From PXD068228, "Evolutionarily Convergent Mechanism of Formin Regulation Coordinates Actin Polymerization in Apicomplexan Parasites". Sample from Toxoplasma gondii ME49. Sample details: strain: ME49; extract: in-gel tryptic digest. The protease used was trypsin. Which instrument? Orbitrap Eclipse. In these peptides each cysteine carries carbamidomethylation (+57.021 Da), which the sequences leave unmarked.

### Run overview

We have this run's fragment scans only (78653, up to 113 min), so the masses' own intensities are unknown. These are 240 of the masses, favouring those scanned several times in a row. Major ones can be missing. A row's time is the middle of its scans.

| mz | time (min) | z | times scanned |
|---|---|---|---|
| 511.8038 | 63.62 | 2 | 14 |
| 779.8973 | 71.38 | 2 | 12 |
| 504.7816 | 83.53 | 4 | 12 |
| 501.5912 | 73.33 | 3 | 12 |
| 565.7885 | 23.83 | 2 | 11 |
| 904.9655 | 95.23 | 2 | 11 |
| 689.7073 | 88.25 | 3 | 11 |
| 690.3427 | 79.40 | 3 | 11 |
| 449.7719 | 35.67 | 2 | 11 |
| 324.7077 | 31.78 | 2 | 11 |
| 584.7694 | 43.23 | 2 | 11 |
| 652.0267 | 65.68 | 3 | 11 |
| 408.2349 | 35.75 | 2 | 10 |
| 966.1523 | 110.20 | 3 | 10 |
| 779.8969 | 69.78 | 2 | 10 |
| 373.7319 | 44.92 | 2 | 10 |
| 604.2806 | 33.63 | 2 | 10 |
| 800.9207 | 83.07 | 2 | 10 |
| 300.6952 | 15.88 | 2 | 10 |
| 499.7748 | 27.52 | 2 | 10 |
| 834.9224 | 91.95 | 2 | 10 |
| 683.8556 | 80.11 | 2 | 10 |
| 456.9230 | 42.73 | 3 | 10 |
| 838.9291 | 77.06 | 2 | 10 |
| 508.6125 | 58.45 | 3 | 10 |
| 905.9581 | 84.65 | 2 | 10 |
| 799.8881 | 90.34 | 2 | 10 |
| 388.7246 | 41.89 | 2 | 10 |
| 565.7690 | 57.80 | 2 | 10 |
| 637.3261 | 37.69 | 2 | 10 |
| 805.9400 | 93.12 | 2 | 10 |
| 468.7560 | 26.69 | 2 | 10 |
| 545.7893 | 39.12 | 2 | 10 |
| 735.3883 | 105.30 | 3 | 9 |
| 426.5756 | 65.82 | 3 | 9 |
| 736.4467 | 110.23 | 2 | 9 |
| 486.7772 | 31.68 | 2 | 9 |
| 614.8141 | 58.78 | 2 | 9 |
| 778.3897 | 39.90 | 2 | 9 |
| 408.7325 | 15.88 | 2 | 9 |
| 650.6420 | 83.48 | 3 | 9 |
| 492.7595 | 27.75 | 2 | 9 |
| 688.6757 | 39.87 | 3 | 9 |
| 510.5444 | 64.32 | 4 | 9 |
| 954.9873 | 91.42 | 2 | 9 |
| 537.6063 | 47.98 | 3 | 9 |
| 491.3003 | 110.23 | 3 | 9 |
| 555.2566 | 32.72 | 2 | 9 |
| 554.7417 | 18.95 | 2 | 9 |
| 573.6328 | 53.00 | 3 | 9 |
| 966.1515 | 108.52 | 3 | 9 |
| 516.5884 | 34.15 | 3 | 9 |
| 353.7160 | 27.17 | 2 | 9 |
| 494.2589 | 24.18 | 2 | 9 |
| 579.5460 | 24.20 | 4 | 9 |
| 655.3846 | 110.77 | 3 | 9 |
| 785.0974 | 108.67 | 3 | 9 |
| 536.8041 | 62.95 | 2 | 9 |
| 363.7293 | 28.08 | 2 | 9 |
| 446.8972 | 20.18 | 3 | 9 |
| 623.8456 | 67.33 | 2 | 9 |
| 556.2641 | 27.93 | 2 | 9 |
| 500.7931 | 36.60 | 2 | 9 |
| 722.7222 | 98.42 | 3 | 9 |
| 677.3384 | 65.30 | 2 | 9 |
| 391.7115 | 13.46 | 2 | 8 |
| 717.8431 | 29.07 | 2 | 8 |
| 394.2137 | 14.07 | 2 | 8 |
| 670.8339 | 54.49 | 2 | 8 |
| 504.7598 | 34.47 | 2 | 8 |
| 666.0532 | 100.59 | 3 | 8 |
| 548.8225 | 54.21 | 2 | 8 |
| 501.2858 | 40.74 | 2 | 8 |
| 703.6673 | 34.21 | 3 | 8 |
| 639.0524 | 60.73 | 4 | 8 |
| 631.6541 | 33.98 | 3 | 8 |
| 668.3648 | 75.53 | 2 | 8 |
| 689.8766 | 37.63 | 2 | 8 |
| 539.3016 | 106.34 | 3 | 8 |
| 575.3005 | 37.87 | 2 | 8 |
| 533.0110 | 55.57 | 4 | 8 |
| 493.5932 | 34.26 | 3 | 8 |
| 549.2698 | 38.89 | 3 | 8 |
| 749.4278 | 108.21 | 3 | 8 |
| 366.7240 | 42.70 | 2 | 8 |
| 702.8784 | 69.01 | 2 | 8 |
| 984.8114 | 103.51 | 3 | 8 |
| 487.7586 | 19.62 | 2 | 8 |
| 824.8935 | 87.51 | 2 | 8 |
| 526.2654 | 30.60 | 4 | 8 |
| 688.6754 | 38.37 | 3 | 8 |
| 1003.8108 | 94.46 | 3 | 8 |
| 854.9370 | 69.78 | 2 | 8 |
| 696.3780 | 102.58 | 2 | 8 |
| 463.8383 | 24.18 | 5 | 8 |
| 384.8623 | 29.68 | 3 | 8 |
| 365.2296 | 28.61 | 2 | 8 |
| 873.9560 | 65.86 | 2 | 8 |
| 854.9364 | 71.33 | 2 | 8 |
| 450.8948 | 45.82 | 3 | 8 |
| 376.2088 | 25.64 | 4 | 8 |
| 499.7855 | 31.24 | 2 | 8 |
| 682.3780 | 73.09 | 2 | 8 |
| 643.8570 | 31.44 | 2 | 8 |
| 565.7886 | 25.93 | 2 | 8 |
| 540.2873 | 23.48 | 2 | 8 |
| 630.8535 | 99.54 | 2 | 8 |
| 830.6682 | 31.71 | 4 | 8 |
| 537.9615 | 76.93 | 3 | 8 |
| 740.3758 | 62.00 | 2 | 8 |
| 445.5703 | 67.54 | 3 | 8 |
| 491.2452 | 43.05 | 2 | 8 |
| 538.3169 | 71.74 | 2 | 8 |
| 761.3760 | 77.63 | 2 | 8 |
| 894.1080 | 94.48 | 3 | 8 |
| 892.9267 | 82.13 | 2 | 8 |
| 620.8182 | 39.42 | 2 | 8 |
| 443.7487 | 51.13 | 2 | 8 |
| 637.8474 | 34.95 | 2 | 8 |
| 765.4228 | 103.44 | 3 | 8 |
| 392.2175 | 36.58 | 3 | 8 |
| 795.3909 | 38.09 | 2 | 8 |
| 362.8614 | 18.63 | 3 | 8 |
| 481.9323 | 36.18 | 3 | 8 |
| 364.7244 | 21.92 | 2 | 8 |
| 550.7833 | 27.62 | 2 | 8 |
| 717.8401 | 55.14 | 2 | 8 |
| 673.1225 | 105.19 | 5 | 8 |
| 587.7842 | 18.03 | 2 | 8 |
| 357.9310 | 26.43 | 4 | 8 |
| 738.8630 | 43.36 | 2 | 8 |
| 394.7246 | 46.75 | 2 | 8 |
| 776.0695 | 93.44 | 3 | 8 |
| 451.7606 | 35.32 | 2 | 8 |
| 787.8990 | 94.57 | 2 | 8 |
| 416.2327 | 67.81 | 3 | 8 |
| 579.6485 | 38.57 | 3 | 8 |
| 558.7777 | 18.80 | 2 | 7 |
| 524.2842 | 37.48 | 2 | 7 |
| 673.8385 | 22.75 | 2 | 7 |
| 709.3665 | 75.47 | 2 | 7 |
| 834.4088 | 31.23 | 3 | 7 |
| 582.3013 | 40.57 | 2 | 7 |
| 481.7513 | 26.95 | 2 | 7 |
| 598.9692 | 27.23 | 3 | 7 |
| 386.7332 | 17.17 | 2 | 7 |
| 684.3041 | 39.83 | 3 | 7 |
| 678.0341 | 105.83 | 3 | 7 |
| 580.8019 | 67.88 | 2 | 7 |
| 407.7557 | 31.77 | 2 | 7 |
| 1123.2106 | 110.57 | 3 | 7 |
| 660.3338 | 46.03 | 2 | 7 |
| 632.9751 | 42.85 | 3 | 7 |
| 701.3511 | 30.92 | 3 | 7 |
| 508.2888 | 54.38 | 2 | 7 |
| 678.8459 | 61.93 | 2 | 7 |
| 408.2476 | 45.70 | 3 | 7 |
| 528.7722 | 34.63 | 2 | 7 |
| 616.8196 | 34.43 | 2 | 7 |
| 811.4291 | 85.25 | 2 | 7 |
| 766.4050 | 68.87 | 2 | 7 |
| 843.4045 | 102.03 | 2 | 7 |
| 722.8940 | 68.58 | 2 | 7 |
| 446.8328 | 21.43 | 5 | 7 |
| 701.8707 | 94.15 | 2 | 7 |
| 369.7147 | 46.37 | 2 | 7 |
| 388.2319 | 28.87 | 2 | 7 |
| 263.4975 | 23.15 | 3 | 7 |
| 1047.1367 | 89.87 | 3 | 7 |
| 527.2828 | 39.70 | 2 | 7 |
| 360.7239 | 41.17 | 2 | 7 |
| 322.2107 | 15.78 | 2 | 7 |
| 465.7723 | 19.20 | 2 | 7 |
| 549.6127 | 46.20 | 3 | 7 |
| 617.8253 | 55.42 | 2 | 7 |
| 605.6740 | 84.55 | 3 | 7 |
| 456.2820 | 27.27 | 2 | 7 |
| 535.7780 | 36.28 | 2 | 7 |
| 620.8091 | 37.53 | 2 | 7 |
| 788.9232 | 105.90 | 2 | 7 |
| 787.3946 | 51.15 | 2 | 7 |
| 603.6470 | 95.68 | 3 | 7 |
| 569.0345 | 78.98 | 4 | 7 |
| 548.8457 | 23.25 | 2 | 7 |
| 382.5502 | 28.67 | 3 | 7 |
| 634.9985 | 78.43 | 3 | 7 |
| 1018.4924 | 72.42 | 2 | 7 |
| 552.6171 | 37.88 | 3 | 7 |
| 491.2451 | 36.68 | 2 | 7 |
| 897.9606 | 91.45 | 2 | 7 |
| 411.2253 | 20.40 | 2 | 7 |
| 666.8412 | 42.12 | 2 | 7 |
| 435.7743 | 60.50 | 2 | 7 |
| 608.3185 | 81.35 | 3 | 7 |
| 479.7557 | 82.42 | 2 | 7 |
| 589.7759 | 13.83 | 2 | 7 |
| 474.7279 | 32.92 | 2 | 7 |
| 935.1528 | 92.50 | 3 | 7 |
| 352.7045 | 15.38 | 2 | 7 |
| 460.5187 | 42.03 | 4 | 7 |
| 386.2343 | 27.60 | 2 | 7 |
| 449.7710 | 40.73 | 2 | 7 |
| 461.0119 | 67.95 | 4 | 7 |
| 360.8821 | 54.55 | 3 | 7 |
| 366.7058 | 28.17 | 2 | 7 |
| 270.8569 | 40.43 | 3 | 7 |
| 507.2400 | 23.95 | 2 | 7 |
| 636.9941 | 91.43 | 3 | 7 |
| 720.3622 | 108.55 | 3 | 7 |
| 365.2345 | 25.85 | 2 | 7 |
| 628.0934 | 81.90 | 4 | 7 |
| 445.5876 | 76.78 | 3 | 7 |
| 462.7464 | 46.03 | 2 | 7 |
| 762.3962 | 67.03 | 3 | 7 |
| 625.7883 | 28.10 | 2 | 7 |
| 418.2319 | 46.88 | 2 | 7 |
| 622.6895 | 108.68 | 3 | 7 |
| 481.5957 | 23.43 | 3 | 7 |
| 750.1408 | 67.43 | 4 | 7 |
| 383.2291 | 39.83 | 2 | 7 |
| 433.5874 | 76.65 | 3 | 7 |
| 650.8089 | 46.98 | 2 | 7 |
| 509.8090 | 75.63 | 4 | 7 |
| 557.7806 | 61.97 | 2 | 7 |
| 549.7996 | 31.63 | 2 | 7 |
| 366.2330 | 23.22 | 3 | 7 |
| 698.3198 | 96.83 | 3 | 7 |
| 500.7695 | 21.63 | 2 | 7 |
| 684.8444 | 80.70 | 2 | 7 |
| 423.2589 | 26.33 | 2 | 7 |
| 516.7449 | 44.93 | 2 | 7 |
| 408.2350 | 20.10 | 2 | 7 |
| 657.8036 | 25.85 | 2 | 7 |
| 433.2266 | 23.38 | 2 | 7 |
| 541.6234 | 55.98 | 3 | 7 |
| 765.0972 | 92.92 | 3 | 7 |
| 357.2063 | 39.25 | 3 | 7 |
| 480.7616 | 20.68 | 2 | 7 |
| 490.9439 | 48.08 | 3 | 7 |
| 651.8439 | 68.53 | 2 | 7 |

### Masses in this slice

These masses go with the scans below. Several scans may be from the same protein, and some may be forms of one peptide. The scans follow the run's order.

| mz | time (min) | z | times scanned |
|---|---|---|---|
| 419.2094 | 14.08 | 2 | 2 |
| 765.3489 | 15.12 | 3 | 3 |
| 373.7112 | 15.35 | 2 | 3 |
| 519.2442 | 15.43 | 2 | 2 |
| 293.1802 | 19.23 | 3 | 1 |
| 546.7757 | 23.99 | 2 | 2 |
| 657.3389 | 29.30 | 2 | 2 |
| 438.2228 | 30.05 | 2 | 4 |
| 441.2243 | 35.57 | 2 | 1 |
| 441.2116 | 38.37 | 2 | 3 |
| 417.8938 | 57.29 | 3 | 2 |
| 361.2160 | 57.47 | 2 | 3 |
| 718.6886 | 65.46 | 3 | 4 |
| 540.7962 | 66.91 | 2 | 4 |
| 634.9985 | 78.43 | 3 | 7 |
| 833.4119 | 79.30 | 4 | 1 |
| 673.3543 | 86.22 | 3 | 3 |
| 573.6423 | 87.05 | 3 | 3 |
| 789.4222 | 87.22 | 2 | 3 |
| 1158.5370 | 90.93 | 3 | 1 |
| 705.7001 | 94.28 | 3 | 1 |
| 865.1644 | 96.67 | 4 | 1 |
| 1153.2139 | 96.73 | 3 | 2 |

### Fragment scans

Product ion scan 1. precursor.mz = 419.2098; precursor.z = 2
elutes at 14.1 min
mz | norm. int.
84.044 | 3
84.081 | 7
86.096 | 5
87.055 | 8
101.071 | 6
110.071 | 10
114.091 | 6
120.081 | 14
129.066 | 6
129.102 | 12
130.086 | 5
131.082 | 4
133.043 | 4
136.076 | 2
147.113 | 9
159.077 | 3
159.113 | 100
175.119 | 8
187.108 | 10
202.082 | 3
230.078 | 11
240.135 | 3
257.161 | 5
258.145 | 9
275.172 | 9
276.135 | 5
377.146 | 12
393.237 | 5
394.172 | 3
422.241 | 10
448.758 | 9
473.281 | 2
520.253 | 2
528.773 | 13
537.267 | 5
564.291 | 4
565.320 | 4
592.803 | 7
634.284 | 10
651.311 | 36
Best candidate: SVNDFQK
P(correct): 99%
Next best: none
Fragment ions:
* 84.044 = immonium Q-NH3
* 84.081 = immonium K-NH3
* 87.055 = immonium N
* 101.071 = immonium Q
* 120.081 = immonium F
* 129.102 = y(1)-H2O
* 130.086 = y(1)-NH3
* 147.113 = y(1)
* 159.113 = a(2)
* 187.108 = b(2)
* 202.082 = int. ND-CO
* 230.078 = int. ND
* 257.161 = y(2)-H2O
* 258.145 = y(2)-NH3
* 275.172 = y(2)
* 276.135 = int. FQ
* 377.146 = int. NDF
* 422.241 = y(3)
* 537.267 = y(4)
* 634.284 = y(5)-NH3
* 651.311 = y(5)

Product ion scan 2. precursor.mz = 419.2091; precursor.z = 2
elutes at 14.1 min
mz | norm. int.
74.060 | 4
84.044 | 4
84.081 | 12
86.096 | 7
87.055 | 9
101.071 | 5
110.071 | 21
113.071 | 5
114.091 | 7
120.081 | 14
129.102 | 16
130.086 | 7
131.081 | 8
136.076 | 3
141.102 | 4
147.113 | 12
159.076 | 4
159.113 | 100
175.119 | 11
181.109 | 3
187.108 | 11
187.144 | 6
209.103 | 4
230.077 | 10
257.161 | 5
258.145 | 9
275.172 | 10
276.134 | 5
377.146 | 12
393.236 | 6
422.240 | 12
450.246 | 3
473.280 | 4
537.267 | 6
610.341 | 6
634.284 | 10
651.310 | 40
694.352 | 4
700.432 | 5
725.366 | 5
Same precursor as scan 1 and at about the same time. The peaks in common include that scan's b(2), y(1), y(2), y(3), y(4) and y(5).
Best candidate: SVNDFQK
P(correct): 99%
Next best: none
Fragment ions:
* 84.044 = immonium Q-NH3
* 84.081 = immonium K-NH3
* 87.055 = immonium N
* 101.071 = immonium Q
* 120.081 = immonium F
* 129.102 = y(1)-H2O
* 130.086 = y(1)-NH3
* 147.113 = y(1)
* 159.113 = a(2)
* 187.108 = b(2)
* 230.077 = int. ND
* 257.161 = y(2)-H2O
* 258.145 = y(2)-NH3
* 275.172 = y(2)
* 276.134 = int. FQ
* 377.146 = int. NDF
* 422.240 = y(3)
* 537.267 = y(4)
* 634.284 = y(5)-NH3
* 651.310 = y(5)

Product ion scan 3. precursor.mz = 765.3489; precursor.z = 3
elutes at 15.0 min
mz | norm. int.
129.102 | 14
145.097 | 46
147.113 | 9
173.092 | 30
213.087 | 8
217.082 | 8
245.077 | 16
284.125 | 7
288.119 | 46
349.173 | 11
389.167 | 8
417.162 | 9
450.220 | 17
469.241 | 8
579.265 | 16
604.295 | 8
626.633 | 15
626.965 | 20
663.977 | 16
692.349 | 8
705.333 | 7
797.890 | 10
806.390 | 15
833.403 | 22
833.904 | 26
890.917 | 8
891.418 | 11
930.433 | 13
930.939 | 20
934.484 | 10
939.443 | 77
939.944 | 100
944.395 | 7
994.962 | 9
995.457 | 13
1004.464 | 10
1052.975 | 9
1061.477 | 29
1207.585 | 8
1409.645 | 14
Best candidate: TADEPDAGKSDSADKNIETSDK
P(correct): 99%
Next best: none
Fragment ions:
* 129.102 = y(1)-H2O
* 145.097 = a(2)
* 147.113 = y(1)
* 173.092 = b(2)
* 213.087 = int. PD
* 217.082 = int. DE-CO
* 245.077 = int. DE
* 284.125 = int. PDA
* 288.119 = b(3)
* 349.173 = y(3)
* 389.167 = a(4)
* 417.162 = b(4)
* 450.220 = y(4)
* 469.241 = int. PDAGK
* 579.265 = y(5)
* 604.295 = y(11)++
* 692.349 = y(6)
* 705.333 = y(13)++
* 797.890 = y(15)++
* 806.390 = y(7)
* 833.403 = y(16)++
* 833.904 = y(16)++ M+1
* 890.917 = y(17)++
* 891.418 = y(17)++ M+1
* 930.433 = y(18)-H2O++
* 930.939 = y(18)-NH3++
* 934.484 = y(8)
* 939.443 = y(18)++
* 939.944 = y(18)++ M+1
* 994.962 = y(19)-H2O++
* 995.457 = y(19)-NH3++
* 1061.477 = y(20)++
* 1207.585 = y(11)
* 1409.645 = y(13)

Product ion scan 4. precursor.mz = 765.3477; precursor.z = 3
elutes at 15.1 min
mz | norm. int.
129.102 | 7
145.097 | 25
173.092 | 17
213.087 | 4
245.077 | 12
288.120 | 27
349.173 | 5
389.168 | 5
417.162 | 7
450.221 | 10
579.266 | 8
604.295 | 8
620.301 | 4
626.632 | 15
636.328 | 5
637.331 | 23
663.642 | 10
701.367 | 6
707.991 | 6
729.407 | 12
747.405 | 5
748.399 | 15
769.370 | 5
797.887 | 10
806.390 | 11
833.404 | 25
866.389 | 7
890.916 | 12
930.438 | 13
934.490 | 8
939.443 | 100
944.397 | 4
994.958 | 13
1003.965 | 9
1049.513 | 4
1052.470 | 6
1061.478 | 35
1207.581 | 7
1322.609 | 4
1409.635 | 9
The same precursor as scan 3 and at about the same time. Shared peaks include that scan's y(11), y(11)++, y(13), y(15)++, y(16)++, y(17)++, y(18)++ and y(20)++.
Best candidate: TADEPDAGKSDSADKNIETSDK
P(correct): 99%
Next best: none
Fragment ions:
* 129.102 = y(1)-H2O
* 145.097 = a(2)
* 173.092 = b(2)
* 213.087 = int. PD
* 245.077 = int. DE
* 288.120 = b(3)
* 349.173 = y(3)
* 389.168 = a(4)
* 417.162 = b(4)
* 450.221 = y(4)
* 579.266 = y(5)
* 604.295 = y(11)++
* 707.991 = y(20)+++
* 769.370 = y(14)++
* 797.887 = y(15)++
* 806.390 = y(7)
* 833.404 = y(16)++
* 890.916 = y(17)++
* 930.438 = y(18)-H2O++
* 934.490 = y(8)
* 939.443 = y(18)++
* 994.958 = y(19)-H2O++
* 1003.965 = y(19)++
* 1049.513 = y(9)
* 1052.470 = y(20)-H2O++
* 1061.478 = y(20)++
* 1207.581 = y(11)
* 1322.609 = y(12)
* 1409.635 = y(13)

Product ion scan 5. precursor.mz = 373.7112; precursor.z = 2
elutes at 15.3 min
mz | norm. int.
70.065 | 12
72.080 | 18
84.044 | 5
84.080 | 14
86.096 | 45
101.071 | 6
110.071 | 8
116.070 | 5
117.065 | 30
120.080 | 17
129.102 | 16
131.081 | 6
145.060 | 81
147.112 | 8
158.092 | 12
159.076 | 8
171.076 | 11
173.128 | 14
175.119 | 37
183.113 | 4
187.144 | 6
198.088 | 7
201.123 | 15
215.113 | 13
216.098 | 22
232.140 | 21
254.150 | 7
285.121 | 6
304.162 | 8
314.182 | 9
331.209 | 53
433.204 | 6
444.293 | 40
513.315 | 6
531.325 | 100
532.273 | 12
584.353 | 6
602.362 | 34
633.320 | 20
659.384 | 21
Best candidate: SGASLVGR
P(correct): 99%
Next best: none
Fragment ions:
* 72.080 = immonium V
* 86.096 = immonium L/I
* 117.065 = a(2)
* 131.081 = int. AS-CO
* 145.060 = b(2)
* 158.092 = y(1)-NH3
* 159.076 = int. AS
* 173.128 = int. SL-CO
* 175.119 = y(1)
* 183.113 = int. SL-H2O
* 198.088 = b(3)-H2O
* 201.123 = int. SL
* 215.113 = y(2)-NH3
* 216.098 = b(3)
* 232.140 = y(2)
* 285.121 = b(4)-H2O
* 314.182 = y(3)-NH3
* 331.209 = y(3)
* 444.293 = y(4)
* 513.315 = y(5)-H2O
* 531.325 = y(5)
* 584.353 = y(6)-H2O
* 602.362 = y(6)
* 659.384 = y(7)

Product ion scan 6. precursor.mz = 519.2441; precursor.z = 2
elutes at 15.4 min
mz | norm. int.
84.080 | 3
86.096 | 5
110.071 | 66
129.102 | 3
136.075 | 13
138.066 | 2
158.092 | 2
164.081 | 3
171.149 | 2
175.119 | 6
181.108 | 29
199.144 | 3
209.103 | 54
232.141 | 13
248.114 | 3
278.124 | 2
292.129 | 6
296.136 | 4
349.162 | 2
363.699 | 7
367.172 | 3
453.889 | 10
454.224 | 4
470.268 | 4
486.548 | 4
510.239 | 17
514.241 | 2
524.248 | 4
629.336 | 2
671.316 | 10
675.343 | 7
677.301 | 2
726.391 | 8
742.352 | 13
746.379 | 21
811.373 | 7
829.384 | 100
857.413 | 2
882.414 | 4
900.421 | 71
Best candidate: HASAFYEGR
P(correct): 99%
Next best: none
Fragment ions:
* 110.071 = immonium H
* 136.075 = immonium Y
* 158.092 = y(1)-NH3
* 175.119 = y(1)
* 181.108 = a(2)
* 209.103 = b(2)
* 232.141 = y(2)
* 278.124 = b(3)-H2O
* 296.136 = b(3)
* 349.162 = b(4)-H2O
* 367.172 = b(4)
* 510.239 = parent-H2O++
* 514.241 = b(5)
* 524.248 = y(4)
* 671.316 = y(5)
* 677.301 = b(6)
* 742.352 = y(6)
* 811.373 = y(7)-H2O
* 829.384 = y(7)
* 882.414 = y(8)-H2O
* 900.421 = y(8)

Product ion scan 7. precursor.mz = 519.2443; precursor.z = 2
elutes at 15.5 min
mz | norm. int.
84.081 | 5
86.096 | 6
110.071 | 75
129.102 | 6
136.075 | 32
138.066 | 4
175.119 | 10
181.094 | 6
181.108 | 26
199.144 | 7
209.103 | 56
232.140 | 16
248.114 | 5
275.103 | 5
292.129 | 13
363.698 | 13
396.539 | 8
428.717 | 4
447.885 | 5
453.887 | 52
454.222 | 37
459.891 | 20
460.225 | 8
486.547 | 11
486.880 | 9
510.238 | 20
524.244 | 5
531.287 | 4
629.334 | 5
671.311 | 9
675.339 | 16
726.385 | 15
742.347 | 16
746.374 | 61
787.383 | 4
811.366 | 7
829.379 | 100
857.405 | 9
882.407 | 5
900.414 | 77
The same precursor as scan 6 and at about the same time. Recurring here: that scan's b(2), y(1), y(2), y(4), y(5), y(6), y(7) and y(8).
Best candidate: HASAFYEGR
P(correct): 99%
Next best: none
Fragment ions:
* 110.071 = immonium H
* 136.075 = immonium Y
* 175.119 = y(1)
* 181.108 = a(2)
* 209.103 = b(2)
* 232.140 = y(2)
* 510.238 = parent-H2O++
* 524.244 = y(4)
* 671.311 = y(5)
* 742.347 = y(6)
* 811.366 = y(7)-H2O
* 829.379 = y(7)
* 882.407 = y(8)-H2O
* 900.414 = y(8)

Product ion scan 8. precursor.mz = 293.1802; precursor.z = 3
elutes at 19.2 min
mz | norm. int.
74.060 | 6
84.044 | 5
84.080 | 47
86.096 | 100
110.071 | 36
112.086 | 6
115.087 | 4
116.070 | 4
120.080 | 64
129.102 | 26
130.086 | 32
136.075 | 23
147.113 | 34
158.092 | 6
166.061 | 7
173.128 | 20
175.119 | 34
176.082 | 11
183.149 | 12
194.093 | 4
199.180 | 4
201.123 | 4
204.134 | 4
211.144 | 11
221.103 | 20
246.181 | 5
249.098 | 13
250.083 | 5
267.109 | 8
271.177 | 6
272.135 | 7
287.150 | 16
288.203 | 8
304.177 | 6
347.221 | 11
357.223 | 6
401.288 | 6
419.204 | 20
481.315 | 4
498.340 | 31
Best candidate: IEHPLLR
P(correct): 85%
Next best: none
Fragment ions:
* 84.044 = immonium E-H2O
* 86.096 = immonium L/I
* 110.071 = immonium H
* 112.086 = immonium R-NH3
* 158.092 = y(1)-NH3
* 175.119 = y(1)
* 271.177 = y(2)-NH3
* 288.203 = y(2)
* 401.288 = y(3)
* 481.315 = y(4)-NH3
* 498.340 = y(4)

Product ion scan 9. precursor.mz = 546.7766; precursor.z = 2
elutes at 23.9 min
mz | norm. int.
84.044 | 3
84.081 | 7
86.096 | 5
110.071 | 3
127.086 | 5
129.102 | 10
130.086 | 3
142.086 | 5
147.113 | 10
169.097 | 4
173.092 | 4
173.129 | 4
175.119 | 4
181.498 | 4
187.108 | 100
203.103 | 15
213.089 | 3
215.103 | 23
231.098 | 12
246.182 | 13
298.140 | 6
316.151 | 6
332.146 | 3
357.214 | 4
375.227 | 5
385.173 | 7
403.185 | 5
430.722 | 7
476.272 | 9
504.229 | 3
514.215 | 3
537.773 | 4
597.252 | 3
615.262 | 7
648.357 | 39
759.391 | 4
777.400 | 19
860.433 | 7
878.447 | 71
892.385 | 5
Best candidate: DVTETATEVK
P(correct): 99%
Next best: none
Fragment ions:
* 84.044 = immonium E-H2O
* 84.081 = immonium K-NH3
* 129.102 = y(1)-H2O
* 130.086 = y(1)-NH3
* 147.113 = y(1)
* 173.092 = int. TA
* 187.108 = a(2)
* 203.103 = int. TE-CO
* 213.089 = int. TE-H2O
* 215.103 = b(2)
* 231.098 = int. TE
* 246.182 = y(2)
* 298.140 = b(3)-H2O
* 316.151 = b(3)
* 332.146 = int. TET
* 357.214 = y(3)-H2O
* 375.227 = y(3)
* 403.185 = int. TETA
* 430.722 = y(8)-H2O++
* 476.272 = y(4)
* 537.773 = parent-H2O++
* 648.357 = y(6)
* 759.391 = y(7)-H2O
* 777.400 = y(7)
* 860.433 = y(8)-H2O
* 878.447 = y(8)

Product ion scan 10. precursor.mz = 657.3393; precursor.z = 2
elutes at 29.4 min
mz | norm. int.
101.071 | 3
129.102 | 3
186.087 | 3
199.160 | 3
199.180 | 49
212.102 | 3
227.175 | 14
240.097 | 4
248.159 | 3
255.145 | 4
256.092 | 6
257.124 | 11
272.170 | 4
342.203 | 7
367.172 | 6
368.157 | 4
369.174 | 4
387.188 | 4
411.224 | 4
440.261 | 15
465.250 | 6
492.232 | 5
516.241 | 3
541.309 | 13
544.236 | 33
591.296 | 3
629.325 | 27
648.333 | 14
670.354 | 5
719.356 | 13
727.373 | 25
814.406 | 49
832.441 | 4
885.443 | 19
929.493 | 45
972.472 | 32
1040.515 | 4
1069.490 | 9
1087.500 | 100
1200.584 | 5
Best candidate: LIDSASGETPAPR
P(correct): 99%
Next best: none
Fragment ions:
* 199.180 = a(2)
* 227.175 = b(2)
* 255.145 = y(2)-NH3
* 272.170 = y(2)
* 342.203 = b(3)
* 387.188 = int. IDSA
* 411.224 = b(4)-H2O
* 440.261 = y(4)
* 541.309 = y(5)
* 648.333 = parent-H2O++
* 670.354 = y(6)
* 727.373 = y(7)
* 814.406 = y(8)
* 885.443 = y(9)
* 972.472 = y(10)
* 1069.490 = y(11)-H2O
* 1087.500 = y(11)
* 1200.584 = y(12)

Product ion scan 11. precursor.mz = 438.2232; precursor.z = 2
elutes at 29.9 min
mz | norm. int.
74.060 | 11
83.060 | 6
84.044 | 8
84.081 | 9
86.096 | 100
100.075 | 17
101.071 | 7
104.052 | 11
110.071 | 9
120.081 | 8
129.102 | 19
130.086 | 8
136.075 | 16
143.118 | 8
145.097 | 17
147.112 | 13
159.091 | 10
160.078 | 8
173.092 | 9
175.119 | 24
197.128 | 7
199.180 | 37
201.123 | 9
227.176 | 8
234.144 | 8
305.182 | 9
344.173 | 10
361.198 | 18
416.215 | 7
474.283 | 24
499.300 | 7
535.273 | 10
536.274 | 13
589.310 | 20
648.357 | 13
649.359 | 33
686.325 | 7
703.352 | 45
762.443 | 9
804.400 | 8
Best candidate: ATNDLWR
P(correct): 99%
Next best: none
Fragment ions:
* 74.060 = immonium T
* 86.096 = immonium L/I
* 145.097 = a(2)
* 159.091 = immonium W
* 173.092 = b(2)
* 175.119 = y(1)
* 344.173 = y(2)-NH3
* 361.198 = y(2)
* 474.283 = y(3)
* 589.310 = y(4)
* 686.325 = y(5)-NH3
* 703.352 = y(5)
* 804.400 = y(6)

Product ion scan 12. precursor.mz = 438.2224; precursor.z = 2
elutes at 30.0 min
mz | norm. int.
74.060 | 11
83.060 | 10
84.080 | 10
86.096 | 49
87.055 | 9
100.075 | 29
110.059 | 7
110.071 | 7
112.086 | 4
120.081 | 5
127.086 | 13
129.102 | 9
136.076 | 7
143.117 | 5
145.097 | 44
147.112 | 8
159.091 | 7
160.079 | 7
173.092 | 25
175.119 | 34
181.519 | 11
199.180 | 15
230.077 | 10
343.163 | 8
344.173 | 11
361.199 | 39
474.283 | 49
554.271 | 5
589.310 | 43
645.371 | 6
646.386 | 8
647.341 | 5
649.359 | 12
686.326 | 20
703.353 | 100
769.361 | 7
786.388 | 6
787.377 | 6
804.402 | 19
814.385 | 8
The same precursor as scan 11 and at about the same time. Recurring here: that scan's b(2), y(1), y(2), y(3), y(4), y(5) and y(6).
Best candidate: ATNDLWR
P(correct): 99%
Next best: none
Fragment ions:
* 74.060 = immonium T
* 86.096 = immonium L/I
* 87.055 = immonium N
* 112.086 = immonium R-NH3
* 145.097 = a(2)
* 159.091 = immonium W
* 173.092 = b(2)
* 175.119 = y(1)
* 230.077 = int. ND
* 343.163 = int. NDL
* 344.173 = y(2)-NH3
* 361.199 = y(2)
* 474.283 = y(3)
* 589.310 = y(4)
* 686.326 = y(5)-NH3
* 703.353 = y(5)
* 786.388 = y(6)-H2O
* 787.377 = y(6)-NH3
* 804.402 = y(6)

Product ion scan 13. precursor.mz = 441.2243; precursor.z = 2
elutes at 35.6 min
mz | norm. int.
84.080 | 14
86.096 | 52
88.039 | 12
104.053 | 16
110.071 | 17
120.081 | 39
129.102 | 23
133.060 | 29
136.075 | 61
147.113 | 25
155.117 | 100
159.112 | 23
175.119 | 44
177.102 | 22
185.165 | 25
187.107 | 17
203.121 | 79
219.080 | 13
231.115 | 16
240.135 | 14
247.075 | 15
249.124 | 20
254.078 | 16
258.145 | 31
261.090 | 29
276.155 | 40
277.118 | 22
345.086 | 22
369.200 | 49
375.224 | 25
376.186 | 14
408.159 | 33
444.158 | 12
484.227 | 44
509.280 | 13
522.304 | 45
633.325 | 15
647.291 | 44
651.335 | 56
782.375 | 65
Best candidate: VMEFVEK
P(correct): 99%
Next best: none
Fragment ions:
* 84.080 = immonium K-NH3
* 104.053 = immonium M
* 120.081 = immonium F
* 129.102 = y(1)-H2O
* 147.113 = y(1)
* 203.121 = a(2)
* 231.115 = b(2)
* 258.145 = y(2)-H2O
* 276.155 = y(2)
* 375.224 = y(3)
* 376.186 = int. EFV
* 408.159 = int. MEF
* 633.325 = y(5)-H2O
* 651.335 = y(5)
* 782.375 = y(6)

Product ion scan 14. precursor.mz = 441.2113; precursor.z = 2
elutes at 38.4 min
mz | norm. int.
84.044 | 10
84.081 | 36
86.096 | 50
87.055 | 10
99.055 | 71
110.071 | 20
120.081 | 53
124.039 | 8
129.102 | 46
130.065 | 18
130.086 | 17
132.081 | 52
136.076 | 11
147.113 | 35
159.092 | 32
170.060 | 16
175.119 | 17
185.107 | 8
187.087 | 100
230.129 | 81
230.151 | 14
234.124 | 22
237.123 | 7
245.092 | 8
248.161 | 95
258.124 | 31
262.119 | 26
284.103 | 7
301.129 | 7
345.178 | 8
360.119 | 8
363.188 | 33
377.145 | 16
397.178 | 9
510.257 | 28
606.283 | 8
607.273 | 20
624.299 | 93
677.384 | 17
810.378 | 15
Best candidate: AWNFDTK
P(correct): 99%
Next best: none
Fragment ions:
* 84.081 = immonium K-NH3
* 87.055 = immonium N
* 120.081 = immonium F
* 129.102 = y(1)-H2O
* 130.086 = y(1)-NH3
* 147.113 = y(1)
* 159.092 = immonium W
* 230.129 = a(2)
* 230.151 = y(2)-H2O
* 234.124 = int. NF-CO
* 248.161 = y(2)
* 258.124 = b(2)
* 262.119 = int. NF
* 301.129 = int. WN
* 345.178 = y(3)-H2O
* 363.188 = y(3)
* 377.145 = int. NFD
* 397.178 = y(6)-NH3++
* 510.257 = y(4)
* 606.283 = y(5)-H2O
* 607.273 = y(5)-NH3
* 624.299 = y(5)
* 810.378 = y(6)

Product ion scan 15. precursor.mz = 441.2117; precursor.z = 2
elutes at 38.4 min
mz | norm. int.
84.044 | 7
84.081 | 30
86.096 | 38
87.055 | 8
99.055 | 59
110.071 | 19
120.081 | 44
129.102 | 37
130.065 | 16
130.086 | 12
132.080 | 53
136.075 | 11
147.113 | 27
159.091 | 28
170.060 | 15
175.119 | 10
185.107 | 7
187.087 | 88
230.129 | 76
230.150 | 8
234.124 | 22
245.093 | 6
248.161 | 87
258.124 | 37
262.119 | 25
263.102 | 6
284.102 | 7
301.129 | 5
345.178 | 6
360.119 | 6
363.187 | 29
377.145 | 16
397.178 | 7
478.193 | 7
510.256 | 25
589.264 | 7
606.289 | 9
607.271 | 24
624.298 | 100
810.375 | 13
The same precursor as scan 14 and at about the same time. Recurring here: scan 14's b(2), y(1), y(2), y(3), y(4), y(5) and y(6).
Best candidate: AWNFDTK
P(correct): 99%
Next best: none
Fragment ions:
* 84.081 = immonium K-NH3
* 87.055 = immonium N
* 120.081 = immonium F
* 129.102 = y(1)-H2O
* 130.086 = y(1)-NH3
* 147.113 = y(1)
* 159.091 = immonium W
* 230.129 = a(2)
* 230.150 = y(2)-H2O
* 234.124 = int. NF-CO
* 248.161 = y(2)
* 258.124 = b(2)
* 262.119 = int. NF
* 263.102 = int. FD
* 301.129 = int. WN
* 345.178 = y(3)-H2O
* 363.187 = y(3)
* 377.145 = int. NFD
* 397.178 = y(6)-NH3++
* 478.193 = int. NFDT
* 510.256 = y(4)
* 606.289 = y(5)-H2O
* 607.271 = y(5)-NH3
* 624.298 = y(5)
* 810.375 = y(6)

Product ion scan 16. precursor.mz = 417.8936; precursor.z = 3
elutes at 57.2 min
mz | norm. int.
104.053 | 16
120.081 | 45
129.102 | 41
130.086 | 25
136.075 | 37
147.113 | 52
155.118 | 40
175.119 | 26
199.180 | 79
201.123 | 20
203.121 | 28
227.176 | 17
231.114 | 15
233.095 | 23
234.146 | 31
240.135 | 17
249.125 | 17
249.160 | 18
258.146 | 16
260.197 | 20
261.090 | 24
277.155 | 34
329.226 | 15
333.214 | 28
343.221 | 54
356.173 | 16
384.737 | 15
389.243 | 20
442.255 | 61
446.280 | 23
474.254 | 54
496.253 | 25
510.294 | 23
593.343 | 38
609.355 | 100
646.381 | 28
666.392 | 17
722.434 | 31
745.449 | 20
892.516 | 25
Relative to scan 13, the neutral mass is about 370.22 Da heavier. Recurring here: that scan's b(2) and y(1). Shifted by that mass: that scan's y(2) to 646.381 (y(5) here), y(3) to 745.449 (y(6) here).
Best candidate: VMEFVEKLEK
P(correct): 99%
Next best: none
Fragment ions:
* 104.053 = immonium M
* 120.081 = immonium F
* 129.102 = y(1)-H2O
* 130.086 = y(1)-NH3
* 147.113 = y(1)
* 203.121 = a(2)
* 231.114 = b(2)
* 258.146 = y(2)-H2O
* 389.243 = y(3)
* 646.381 = y(5)
* 745.449 = y(6)
* 892.516 = y(7)

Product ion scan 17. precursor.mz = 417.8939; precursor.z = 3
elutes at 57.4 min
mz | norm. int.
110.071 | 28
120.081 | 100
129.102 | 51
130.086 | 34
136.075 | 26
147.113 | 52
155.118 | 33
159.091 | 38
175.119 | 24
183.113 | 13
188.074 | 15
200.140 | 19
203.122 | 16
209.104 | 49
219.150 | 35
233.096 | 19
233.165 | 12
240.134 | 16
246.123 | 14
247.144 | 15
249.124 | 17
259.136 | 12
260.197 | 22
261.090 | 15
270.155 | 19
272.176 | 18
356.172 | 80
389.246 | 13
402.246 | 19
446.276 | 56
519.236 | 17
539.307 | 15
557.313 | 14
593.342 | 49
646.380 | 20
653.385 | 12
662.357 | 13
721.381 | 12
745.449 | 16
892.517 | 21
Same precursor as scan 16 and at about the same time. Shared peaks include that scan's y(1), y(3), y(5), y(6) and y(7).
Best candidate: VMEFVEKLEK
P(correct): 99%
Next best: none
Fragment ions:
* 120.081 = immonium F
* 129.102 = y(1)-H2O
* 130.086 = y(1)-NH3
* 147.113 = y(1)
* 203.122 = a(2)
* 389.246 = y(3)
* 646.380 = y(5)
* 745.449 = y(6)
* 892.517 = y(7)

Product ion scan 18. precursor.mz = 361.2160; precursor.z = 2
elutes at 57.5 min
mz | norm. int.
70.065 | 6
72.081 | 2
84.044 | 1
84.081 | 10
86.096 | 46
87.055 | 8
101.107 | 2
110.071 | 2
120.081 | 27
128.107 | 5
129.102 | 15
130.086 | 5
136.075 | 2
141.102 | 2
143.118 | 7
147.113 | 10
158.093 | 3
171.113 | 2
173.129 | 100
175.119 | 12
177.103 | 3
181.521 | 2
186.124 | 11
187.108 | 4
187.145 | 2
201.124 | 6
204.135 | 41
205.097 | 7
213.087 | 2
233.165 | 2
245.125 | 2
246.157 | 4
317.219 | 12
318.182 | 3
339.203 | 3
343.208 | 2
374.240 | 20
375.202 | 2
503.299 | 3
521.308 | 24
Best candidate: SLFGLGK
P(correct): 99%
Next best: none
Fragment ions:
* 84.081 = immonium K-NH3
* 86.096 = immonium L/I
* 101.107 = immonium K
* 120.081 = immonium F
* 129.102 = y(1)-H2O
* 130.086 = y(1)-NH3
* 143.118 = int. GL-CO
* 147.113 = y(1)
* 171.113 = int. GL
* 173.129 = a(2)
* 177.103 = int. FG-CO
* 186.124 = y(2)-H2O
* 187.108 = y(2)-NH3
* 201.124 = b(2)
* 204.135 = y(2)
* 205.097 = int. FG
* 317.219 = y(3)
* 318.182 = int. LFG
* 374.240 = y(4)
* 375.202 = int. FGLG
* 521.308 = y(5)

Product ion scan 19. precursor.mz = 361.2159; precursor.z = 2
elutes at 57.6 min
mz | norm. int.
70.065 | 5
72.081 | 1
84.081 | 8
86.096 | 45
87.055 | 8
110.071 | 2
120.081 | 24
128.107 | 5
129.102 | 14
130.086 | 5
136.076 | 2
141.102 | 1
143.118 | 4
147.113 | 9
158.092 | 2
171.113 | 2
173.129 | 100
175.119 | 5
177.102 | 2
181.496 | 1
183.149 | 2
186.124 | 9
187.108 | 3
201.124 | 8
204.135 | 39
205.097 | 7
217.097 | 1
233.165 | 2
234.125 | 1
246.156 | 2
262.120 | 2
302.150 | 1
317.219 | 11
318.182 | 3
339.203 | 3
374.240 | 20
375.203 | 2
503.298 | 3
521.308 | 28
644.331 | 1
The same precursor as scan 18 and at about the same time. The peaks in common include that scan's b(2), y(1), y(2), y(3), y(4) and y(5).
Best candidate: SLFGLGK
P(correct): 99%
Next best: none
Fragment ions:
* 84.081 = immonium K-NH3
* 86.096 = immonium L/I
* 120.081 = immonium F
* 129.102 = y(1)-H2O
* 130.086 = y(1)-NH3
* 143.118 = int. GL-CO
* 147.113 = y(1)
* 171.113 = int. GL
* 173.129 = a(2)
* 177.102 = int. FG-CO
* 186.124 = y(2)-H2O
* 187.108 = y(2)-NH3
* 201.124 = b(2)
* 204.135 = y(2)
* 205.097 = int. FG
* 317.219 = y(3)
* 318.182 = int. LFG
* 374.240 = y(4)
* 375.203 = int. FGLG
* 521.308 = y(5)

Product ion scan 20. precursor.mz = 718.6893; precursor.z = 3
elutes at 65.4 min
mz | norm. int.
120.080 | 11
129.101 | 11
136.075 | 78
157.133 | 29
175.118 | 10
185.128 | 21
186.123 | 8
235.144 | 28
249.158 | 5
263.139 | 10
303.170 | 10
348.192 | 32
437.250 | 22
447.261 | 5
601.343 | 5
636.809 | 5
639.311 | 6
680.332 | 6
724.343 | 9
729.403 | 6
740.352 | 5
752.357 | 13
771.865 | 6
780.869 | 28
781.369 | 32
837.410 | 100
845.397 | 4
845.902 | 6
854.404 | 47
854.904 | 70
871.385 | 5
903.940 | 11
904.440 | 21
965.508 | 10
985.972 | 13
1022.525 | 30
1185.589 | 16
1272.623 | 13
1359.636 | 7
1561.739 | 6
Best candidate: ALYVFGGSSSYGKPTSDVYR
P(correct): 99%
Next best: none
Fragment ions:
* 120.080 = immonium F
* 136.075 = immonium Y
* 157.133 = a(2)
* 175.118 = y(1)
* 185.128 = b(2)
* 186.123 = int. GK
* 235.144 = int. YV-CO
* 263.139 = int. YV
* 348.192 = b(3)
* 437.250 = y(3)
* 447.261 = b(4)
* 636.809 = y(11)++
* 639.311 = y(5)
* 680.332 = y(12)++
* 740.352 = y(6)
* 752.357 = y(14)++
* 771.865 = y(15)-H2O++
* 780.869 = y(15)++
* 781.369 = y(15)++ M+1
* 837.410 = y(7)
* 845.397 = y(16)-H2O++
* 845.902 = y(16)-H2O++ M+1
* 854.404 = y(16)++
* 854.904 = y(16)++ M+1
* 903.940 = y(17)++
* 904.440 = y(17)++ M+1
* 965.508 = y(8)
* 1022.525 = y(9)
* 1185.589 = y(10)
* 1272.623 = y(11)

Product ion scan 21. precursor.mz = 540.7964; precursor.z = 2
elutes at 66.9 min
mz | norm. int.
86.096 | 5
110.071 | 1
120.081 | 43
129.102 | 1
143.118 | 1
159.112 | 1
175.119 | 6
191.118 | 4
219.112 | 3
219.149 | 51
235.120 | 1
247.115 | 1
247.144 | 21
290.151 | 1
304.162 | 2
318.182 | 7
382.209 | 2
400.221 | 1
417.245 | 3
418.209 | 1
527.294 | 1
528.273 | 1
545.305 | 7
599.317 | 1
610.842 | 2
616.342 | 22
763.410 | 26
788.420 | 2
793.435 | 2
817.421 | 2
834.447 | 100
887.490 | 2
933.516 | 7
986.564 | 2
Best candidate: FVAFAQLER
P(correct): 99%
Next best: none
Fragment ions:
* 86.096 = immonium L/I
* 120.081 = immonium F
* 175.119 = y(1)
* 191.118 = int. AF-CO
* 219.112 = int. AF
* 219.149 = a(2)
* 247.144 = b(2)
* 290.151 = int. AFA
* 304.162 = y(2)
* 318.182 = b(3)
* 382.209 = y(6)++
* 400.221 = y(3)-NH3
* 417.245 = y(3)
* 418.209 = int. AFAQ
* 527.294 = y(4)-H2O
* 528.273 = y(4)-NH3
* 545.305 = y(4)
* 599.317 = y(5)-NH3
* 616.342 = y(5)
* 763.410 = y(6)
* 817.421 = y(7)-NH3
* 834.447 = y(7)
* 933.516 = y(8)

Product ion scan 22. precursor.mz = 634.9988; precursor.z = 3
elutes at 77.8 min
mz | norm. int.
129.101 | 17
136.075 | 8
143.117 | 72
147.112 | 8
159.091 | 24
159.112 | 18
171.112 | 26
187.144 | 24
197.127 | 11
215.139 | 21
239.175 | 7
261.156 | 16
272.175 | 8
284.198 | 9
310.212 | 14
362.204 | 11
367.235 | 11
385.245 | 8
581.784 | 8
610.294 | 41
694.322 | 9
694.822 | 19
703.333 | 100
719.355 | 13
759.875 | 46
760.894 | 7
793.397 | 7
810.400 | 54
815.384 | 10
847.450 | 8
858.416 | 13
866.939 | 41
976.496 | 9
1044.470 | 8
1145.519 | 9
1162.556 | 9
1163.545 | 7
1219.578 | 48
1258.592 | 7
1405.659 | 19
Best candidate: GILTLWGGEEKDELTNK
P(correct): 99%
Next best: none
Fragment ions:
* 129.101 = y(1)-H2O
* 143.117 = a(2)
* 147.112 = y(1)
* 159.091 = immonium W
* 171.112 = b(2)
* 187.144 = int. LT-CO
* 197.127 = int. LT-H2O
* 215.139 = int. LT
* 261.156 = y(2)
* 284.198 = b(3)
* 362.204 = y(3)
* 367.235 = b(4)-H2O
* 385.245 = b(4)
* 581.784 = y(10)++
* 610.294 = y(11)++
* 694.322 = y(12)-H2O++
* 694.822 = y(12)-NH3++
* 703.333 = y(12)++
* 719.355 = y(6)
* 759.875 = y(13)++
* 810.400 = y(14)++
* 847.450 = y(7)
* 866.939 = y(15)++
* 976.496 = y(8)
* 1145.519 = y(10)-NH3
* 1162.556 = y(10)
* 1219.578 = y(11)
* 1405.659 = y(12)

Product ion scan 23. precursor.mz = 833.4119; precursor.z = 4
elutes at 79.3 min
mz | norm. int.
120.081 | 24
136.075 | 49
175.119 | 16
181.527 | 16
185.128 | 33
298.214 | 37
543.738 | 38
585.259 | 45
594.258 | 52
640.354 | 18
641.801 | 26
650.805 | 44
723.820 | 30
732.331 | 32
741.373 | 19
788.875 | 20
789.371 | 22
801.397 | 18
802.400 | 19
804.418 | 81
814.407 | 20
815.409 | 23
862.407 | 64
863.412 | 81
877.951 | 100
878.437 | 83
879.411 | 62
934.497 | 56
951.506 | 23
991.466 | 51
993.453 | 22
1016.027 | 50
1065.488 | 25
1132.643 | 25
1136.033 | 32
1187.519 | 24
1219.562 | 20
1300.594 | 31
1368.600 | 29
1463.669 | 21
Best candidate: KGHSLCSNSDTLYLFGGVDATGVKEDGYVLK
P(correct): 90%
Next best: none
Fragment ions:
* 120.081 = immonium F
* 136.075 = immonium Y
* 543.738 = b(10)++
* 585.259 = b(11)-H2O++
* 594.258 = b(11)++
* 640.354 = y(12)++
* 641.801 = b(12)-H2O++
* 650.805 = b(12)++
* 723.820 = b(13)-NH3++
* 732.331 = b(13)++
* 788.875 = b(14)++
* 789.371 = b(14)++ M+1
* 804.418 = y(16)++
* 862.407 = b(15)++
* 877.951 = y(17)++
* 934.497 = y(18)++
* 951.506 = y(8)
* 991.466 = b(28)+++
* 1016.027 = y(19)++
* 1187.519 = b(11)
* 1300.594 = b(12)
* 1463.669 = b(13)

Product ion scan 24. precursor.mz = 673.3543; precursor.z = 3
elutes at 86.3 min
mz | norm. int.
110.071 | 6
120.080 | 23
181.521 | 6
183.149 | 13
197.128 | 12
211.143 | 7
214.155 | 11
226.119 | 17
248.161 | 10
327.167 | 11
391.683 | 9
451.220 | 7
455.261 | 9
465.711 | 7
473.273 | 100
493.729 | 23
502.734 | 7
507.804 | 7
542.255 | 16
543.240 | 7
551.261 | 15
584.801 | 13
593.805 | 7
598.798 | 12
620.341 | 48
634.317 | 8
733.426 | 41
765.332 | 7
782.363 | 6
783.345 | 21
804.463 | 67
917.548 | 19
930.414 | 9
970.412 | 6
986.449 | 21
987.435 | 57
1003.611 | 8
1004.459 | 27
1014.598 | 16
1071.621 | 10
Best candidate: QLGYHSNFGPLALFPQTK
P(correct): 90%
Next best: none
Fragment ions:
* 110.071 = immonium H
* 120.080 = immonium F
* 183.149 = int. PL-CO
* 211.143 = int. PL
* 214.155 = a(2)
* 226.119 = int. PQ
* 248.161 = y(2)
* 327.167 = int. PQT
* 391.683 = b(7)-H2O++
* 455.261 = y(4)-H2O
* 465.711 = b(8)-NH3++
* 473.273 = y(4)
* 493.729 = b(9)-H2O++
* 502.734 = b(9)++
* 507.804 = y(9)++
* 542.255 = b(10)-H2O++
* 551.261 = b(10)++
* 598.798 = b(11)-H2O++
* 620.341 = y(5)
* 634.317 = b(12)-H2O++
* 733.426 = y(6)
* 782.363 = b(7)-H2O
* 783.345 = b(7)-NH3
* 804.463 = y(7)
* 917.548 = y(8)
* 930.414 = b(8)-NH3
* 986.449 = b(9)-H2O
* 987.435 = b(9)-NH3
* 1004.459 = b(9)
* 1014.598 = y(9)
* 1071.621 = y(10)

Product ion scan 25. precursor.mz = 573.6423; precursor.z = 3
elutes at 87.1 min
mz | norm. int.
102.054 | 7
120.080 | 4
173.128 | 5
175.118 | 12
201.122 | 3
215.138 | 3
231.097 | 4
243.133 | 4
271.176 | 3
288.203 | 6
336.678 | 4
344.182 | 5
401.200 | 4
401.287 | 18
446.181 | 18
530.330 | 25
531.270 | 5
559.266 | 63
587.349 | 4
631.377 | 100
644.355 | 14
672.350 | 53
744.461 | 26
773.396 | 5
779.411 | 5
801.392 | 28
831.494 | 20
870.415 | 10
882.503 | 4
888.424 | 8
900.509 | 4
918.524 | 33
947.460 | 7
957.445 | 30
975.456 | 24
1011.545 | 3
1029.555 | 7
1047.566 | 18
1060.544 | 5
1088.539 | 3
Best candidate: RCELIESSITELLR
P(correct): 99%
Next best: none
Fragment ions:
* 102.054 = immonium E
* 173.128 = int. SI-CO
* 175.118 = y(1)
* 201.122 = int. SI
* 215.138 = int. IT
* 231.097 = int. TE
* 243.133 = int. EL
* 271.176 = y(2)-NH3
* 288.203 = y(2)
* 336.678 = b(5)++
* 344.182 = int. ITE
* 401.200 = b(6)++
* 401.287 = y(3)
* 446.181 = b(3)
* 530.330 = y(4)
* 531.270 = a(4)
* 559.266 = b(4)
* 631.377 = y(5)
* 644.355 = a(5)
* 672.350 = b(5)
* 744.461 = y(6)
* 773.396 = y(13)-NH3++
* 801.392 = b(6)
* 831.494 = y(7)
* 870.415 = b(7)-H2O
* 888.424 = b(7)
* 900.509 = y(8)-H2O
* 918.524 = y(8)
* 947.460 = a(8)
* 957.445 = b(8)-H2O
* 975.456 = b(8)
* 1029.555 = y(9)-H2O
* 1047.566 = y(9)
* 1060.544 = a(9)
* 1088.539 = b(9)

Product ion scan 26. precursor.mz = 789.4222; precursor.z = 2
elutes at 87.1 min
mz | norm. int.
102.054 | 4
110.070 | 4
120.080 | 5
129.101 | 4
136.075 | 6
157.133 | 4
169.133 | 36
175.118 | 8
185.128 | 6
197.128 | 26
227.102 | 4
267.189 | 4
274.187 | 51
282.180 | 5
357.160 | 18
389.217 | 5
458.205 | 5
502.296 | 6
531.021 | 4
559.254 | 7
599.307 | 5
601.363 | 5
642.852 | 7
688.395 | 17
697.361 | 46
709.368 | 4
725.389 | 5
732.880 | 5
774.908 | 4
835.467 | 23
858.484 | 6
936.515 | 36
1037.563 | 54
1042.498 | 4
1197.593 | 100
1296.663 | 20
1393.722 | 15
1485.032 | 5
Best candidate: LAPVCTTFSVLDVR
P(correct): 99%
Next best: none
Fragment ions:
* 120.080 = immonium F
* 157.133 = a(2)
* 169.133 = int. PV-CO
* 175.118 = y(1)
* 185.128 = b(2)
* 197.128 = int. PV
* 274.187 = y(2)
* 282.180 = b(3)
* 357.160 = int. PVC
* 389.217 = y(3)
* 458.205 = int. PVCT
* 502.296 = y(4)
* 559.254 = int. PVCTT
* 599.307 = y(10)++
* 601.363 = y(5)
* 688.395 = y(6)
* 697.361 = y(12)++
* 732.880 = y(13)++
* 835.467 = y(7)
* 936.515 = y(8)
* 1037.563 = y(9)
* 1197.593 = y(10)
* 1296.663 = y(11)
* 1393.722 = y(12)

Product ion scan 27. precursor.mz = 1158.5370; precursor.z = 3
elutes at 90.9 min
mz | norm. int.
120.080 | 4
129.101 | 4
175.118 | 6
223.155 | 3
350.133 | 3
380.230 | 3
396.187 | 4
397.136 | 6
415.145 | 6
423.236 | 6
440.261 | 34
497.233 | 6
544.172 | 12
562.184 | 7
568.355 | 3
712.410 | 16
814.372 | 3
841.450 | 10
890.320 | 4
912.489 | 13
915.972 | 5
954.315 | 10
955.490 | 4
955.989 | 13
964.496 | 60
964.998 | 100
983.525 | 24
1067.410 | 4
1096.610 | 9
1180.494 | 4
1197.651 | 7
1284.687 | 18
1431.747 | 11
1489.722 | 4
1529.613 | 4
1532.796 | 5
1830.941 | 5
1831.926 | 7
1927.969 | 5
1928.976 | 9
Best candidate: QSDTM(ox)YNDLISFDPPSNTFSTIAAEGSKPPAR
P(correct): 90%
Next best: none
Fragment ions:
* 120.080 = immonium F
* 175.118 = y(1)
* 350.133 = int. SFD
* 396.187 = int. PPSN
* 415.145 = b(4)-NH3
* 423.236 = y(4)-NH3
* 440.261 = y(4)
* 497.233 = int. PPSNT
* 562.184 = b(5)-NH3
* 568.355 = y(5)
* 712.410 = y(7)
* 841.450 = y(8)
* 912.489 = y(9)
* 915.972 = y(18)++
* 954.315 = b(8)-NH3
* 955.490 = y(19)-H2O++
* 955.989 = y(19)-NH3++
* 964.496 = y(19)++
* 964.998 = y(19)++ M+1
* 983.525 = y(10)
* 1096.610 = y(11)
* 1197.651 = y(12)
* 1284.687 = y(13)
* 1431.747 = y(14)
* 1529.613 = b(13)-NH3
* 1532.796 = y(15)
* 1830.941 = y(18)
* 1927.969 = y(19)
* 1928.976 = y(19) M+1

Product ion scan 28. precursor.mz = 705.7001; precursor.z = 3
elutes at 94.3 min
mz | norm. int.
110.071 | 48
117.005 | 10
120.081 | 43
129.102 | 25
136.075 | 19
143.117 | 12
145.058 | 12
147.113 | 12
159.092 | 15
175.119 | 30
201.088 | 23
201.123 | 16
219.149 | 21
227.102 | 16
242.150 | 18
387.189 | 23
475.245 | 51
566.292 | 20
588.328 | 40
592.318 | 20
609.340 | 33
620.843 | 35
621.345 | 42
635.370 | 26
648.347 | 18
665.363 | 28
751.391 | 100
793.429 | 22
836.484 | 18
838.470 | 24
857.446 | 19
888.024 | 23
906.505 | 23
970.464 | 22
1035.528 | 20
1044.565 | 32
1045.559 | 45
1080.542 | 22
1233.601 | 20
Best candidate: TEHVVVQLEDTIYIWGGR
P(correct): 99%
Next best: none
Fragment ions:
* 110.071 = immonium H
* 136.075 = immonium Y
* 159.092 = immonium W
* 175.119 = y(1)
* 242.150 = int. QL
* 475.245 = y(4)
* 566.292 = b(5)
* 588.328 = y(5)
* 665.363 = b(6)
* 751.391 = y(6)
* 793.429 = b(7)
* 906.505 = b(8)
* 1035.528 = b(9)
* 1080.542 = y(9)
* 1233.601 = b(11)-H2O

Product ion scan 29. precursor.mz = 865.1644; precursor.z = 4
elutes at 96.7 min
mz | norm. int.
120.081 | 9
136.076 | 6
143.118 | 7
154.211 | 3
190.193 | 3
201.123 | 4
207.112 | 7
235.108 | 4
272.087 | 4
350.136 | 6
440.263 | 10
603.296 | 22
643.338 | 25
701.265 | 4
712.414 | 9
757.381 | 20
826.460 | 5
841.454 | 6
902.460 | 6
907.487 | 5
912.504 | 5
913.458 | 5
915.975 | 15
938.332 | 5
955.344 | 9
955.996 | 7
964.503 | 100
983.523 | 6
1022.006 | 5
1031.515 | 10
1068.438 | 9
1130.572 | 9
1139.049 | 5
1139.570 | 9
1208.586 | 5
Compared with scan 27, this peptide measures about 15.96 Da lighter. Recurring here: scan 27's y(4), y(7), y(8), y(9), y(10), y(18)++ and y(19)++.
Best candidate: QSDTMYNDLISFDPPSNTFSTIAAEGSKPPAR
P(correct): 90%
Next best: none
Fragment ions:
* 120.081 = immonium F
* 136.076 = immonium Y
* 201.123 = int. IS
* 207.112 = int. SF-CO
* 235.108 = int. SF
* 350.136 = int. SFD
* 440.263 = y(4)
* 643.338 = y(19)+++
* 712.414 = y(7)
* 841.454 = y(8)
* 912.504 = y(9)
* 915.975 = y(18)++
* 938.332 = b(8)-NH3
* 955.344 = b(8)
* 955.996 = y(19)-NH3++
* 964.503 = y(19)++
* 983.523 = y(10)
* 1022.006 = y(20)++
* 1068.438 = b(9)
* 1139.049 = y(22)++

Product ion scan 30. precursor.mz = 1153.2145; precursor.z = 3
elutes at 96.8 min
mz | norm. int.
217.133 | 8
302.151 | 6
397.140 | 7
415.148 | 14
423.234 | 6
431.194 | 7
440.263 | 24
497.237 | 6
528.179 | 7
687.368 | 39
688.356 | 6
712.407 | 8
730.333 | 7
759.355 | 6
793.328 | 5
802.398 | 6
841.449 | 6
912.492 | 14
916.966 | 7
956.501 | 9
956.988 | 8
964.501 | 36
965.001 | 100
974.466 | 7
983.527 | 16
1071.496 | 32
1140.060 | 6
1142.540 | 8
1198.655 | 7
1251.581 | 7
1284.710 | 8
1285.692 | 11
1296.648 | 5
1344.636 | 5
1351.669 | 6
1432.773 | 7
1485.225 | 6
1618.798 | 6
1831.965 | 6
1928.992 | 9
Same neutral mass as scan 29, in a different charge state and at about the same time. Recurring here: that scan's y(4), y(7), y(8), y(9), y(10) and y(19)++.
Best candidate: QSDTMYNDLISFDPPSNTFSTIAAEGSKPPAR
P(correct): 60%
Next best: none
Fragment ions:
* 415.148 = b(4)-NH3
* 423.234 = y(4)-NH3
* 440.263 = y(4)
* 497.237 = int. PPSNT
* 712.407 = y(7)
* 841.449 = y(8)
* 912.492 = y(9)
* 964.501 = y(19)++
* 983.527 = y(10)
* 1284.710 = y(13)

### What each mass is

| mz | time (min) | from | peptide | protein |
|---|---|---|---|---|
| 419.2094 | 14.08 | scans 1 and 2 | SVNDFQK | Kelch repeat-containing protein (A0A125YP46) |
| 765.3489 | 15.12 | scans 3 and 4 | TADEPDAGKSDSADKNIETSDK | Kelch repeat-containing protein (A0A125YP46) |
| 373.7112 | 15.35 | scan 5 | SGASLVGR | Kelch repeat-containing protein (A0A125YP46) |
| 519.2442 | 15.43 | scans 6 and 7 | HASAFYEGR | Kelch repeat-containing protein (A0A125YP46) |
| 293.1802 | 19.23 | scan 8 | IEHPLLR | - |
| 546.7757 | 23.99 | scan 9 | DVTETATEVK | Kelch repeat-containing protein (A0A125YP46) |
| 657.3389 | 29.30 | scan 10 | LIDSASGETPAPR | Kelch repeat-containing protein (A0A125YP46) |
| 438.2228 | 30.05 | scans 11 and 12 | ATNDLWR | Kelch repeat-containing protein (A0A125YP46) |
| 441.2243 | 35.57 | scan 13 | VMEFVEK | Kelch repeat-containing protein (A0A125YP46) |
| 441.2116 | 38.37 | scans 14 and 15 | AWNFDTK | Kelch repeat-containing protein (A0A125YP46) |
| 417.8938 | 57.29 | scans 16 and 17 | VMEFVEKLEK | Kelch repeat-containing protein (A0A125YP46) |
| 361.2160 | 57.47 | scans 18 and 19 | SLFGLGK | Kelch repeat-containing protein (A0A125YP46) |
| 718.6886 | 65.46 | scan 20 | ALYVFGGSSSYGKPTSDVYR | Kelch repeat-containing protein (A0A125YP46) |
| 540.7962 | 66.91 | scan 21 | FVAFAQLER | Kelch repeat-containing protein (A0A125YP46) |
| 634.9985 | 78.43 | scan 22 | GILTLWGGEEKDELTNK | Kelch repeat-containing protein (A0A125YP46) |
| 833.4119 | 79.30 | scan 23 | KGHSLCSNSDTLYLFGGVDATGVKEDGYVLK | Kelch repeat-containing protein (A0A125YP46) |
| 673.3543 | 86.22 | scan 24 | QLGYHSNFGPLALFPQTK | Kelch repeat-containing protein (A0A125YP46) |
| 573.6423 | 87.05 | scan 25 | RCELIESSITELLR | Kelch repeat-containing protein (A0A125YP46) |
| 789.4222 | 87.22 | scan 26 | LAPVCTTFSVLDVR | Kelch repeat-containing protein (A0A125YP46) |
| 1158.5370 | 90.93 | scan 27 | QSDTM(ox)YNDLISFDPPSNTFSTIAAEGSKPPAR | Kelch repeat-containing protein (A0A125YP46) |
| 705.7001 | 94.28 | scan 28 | TEHVVVQLEDTIYIWGGR | Kelch repeat-containing protein (A0A125YP46) |
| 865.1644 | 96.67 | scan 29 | QSDTMYNDLISFDPPSNTFSTIAAEGSKPPAR | Kelch repeat-containing protein (A0A125YP46) |
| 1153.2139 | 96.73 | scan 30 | QSDTMYNDLISFDPPSNTFSTIAAEGSKPPAR (uncertain) | Kelch repeat-containing protein (A0A125YP46), if the peptide is right |

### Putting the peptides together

- Scans 1, 2, 3, 4, 5, 6, 7, 9, 10, 11, 12, 13, 14, 15, 16, 17, 18, 19, 20, 21, 22, 23, 24, 25, 26, 27, 28 and 29: 20 peptides of Kelch repeat-containing protein (TGME49_229000, A0A125YP46). These scans cover residues 37-43, 47-68, 176-233, 239-262, 279-309, 354-360, 370-382, 385-393, 432-483, 485-494, 510-519, 534-540 and 570-592 of its 620 residues. Scan 30 may belong here too.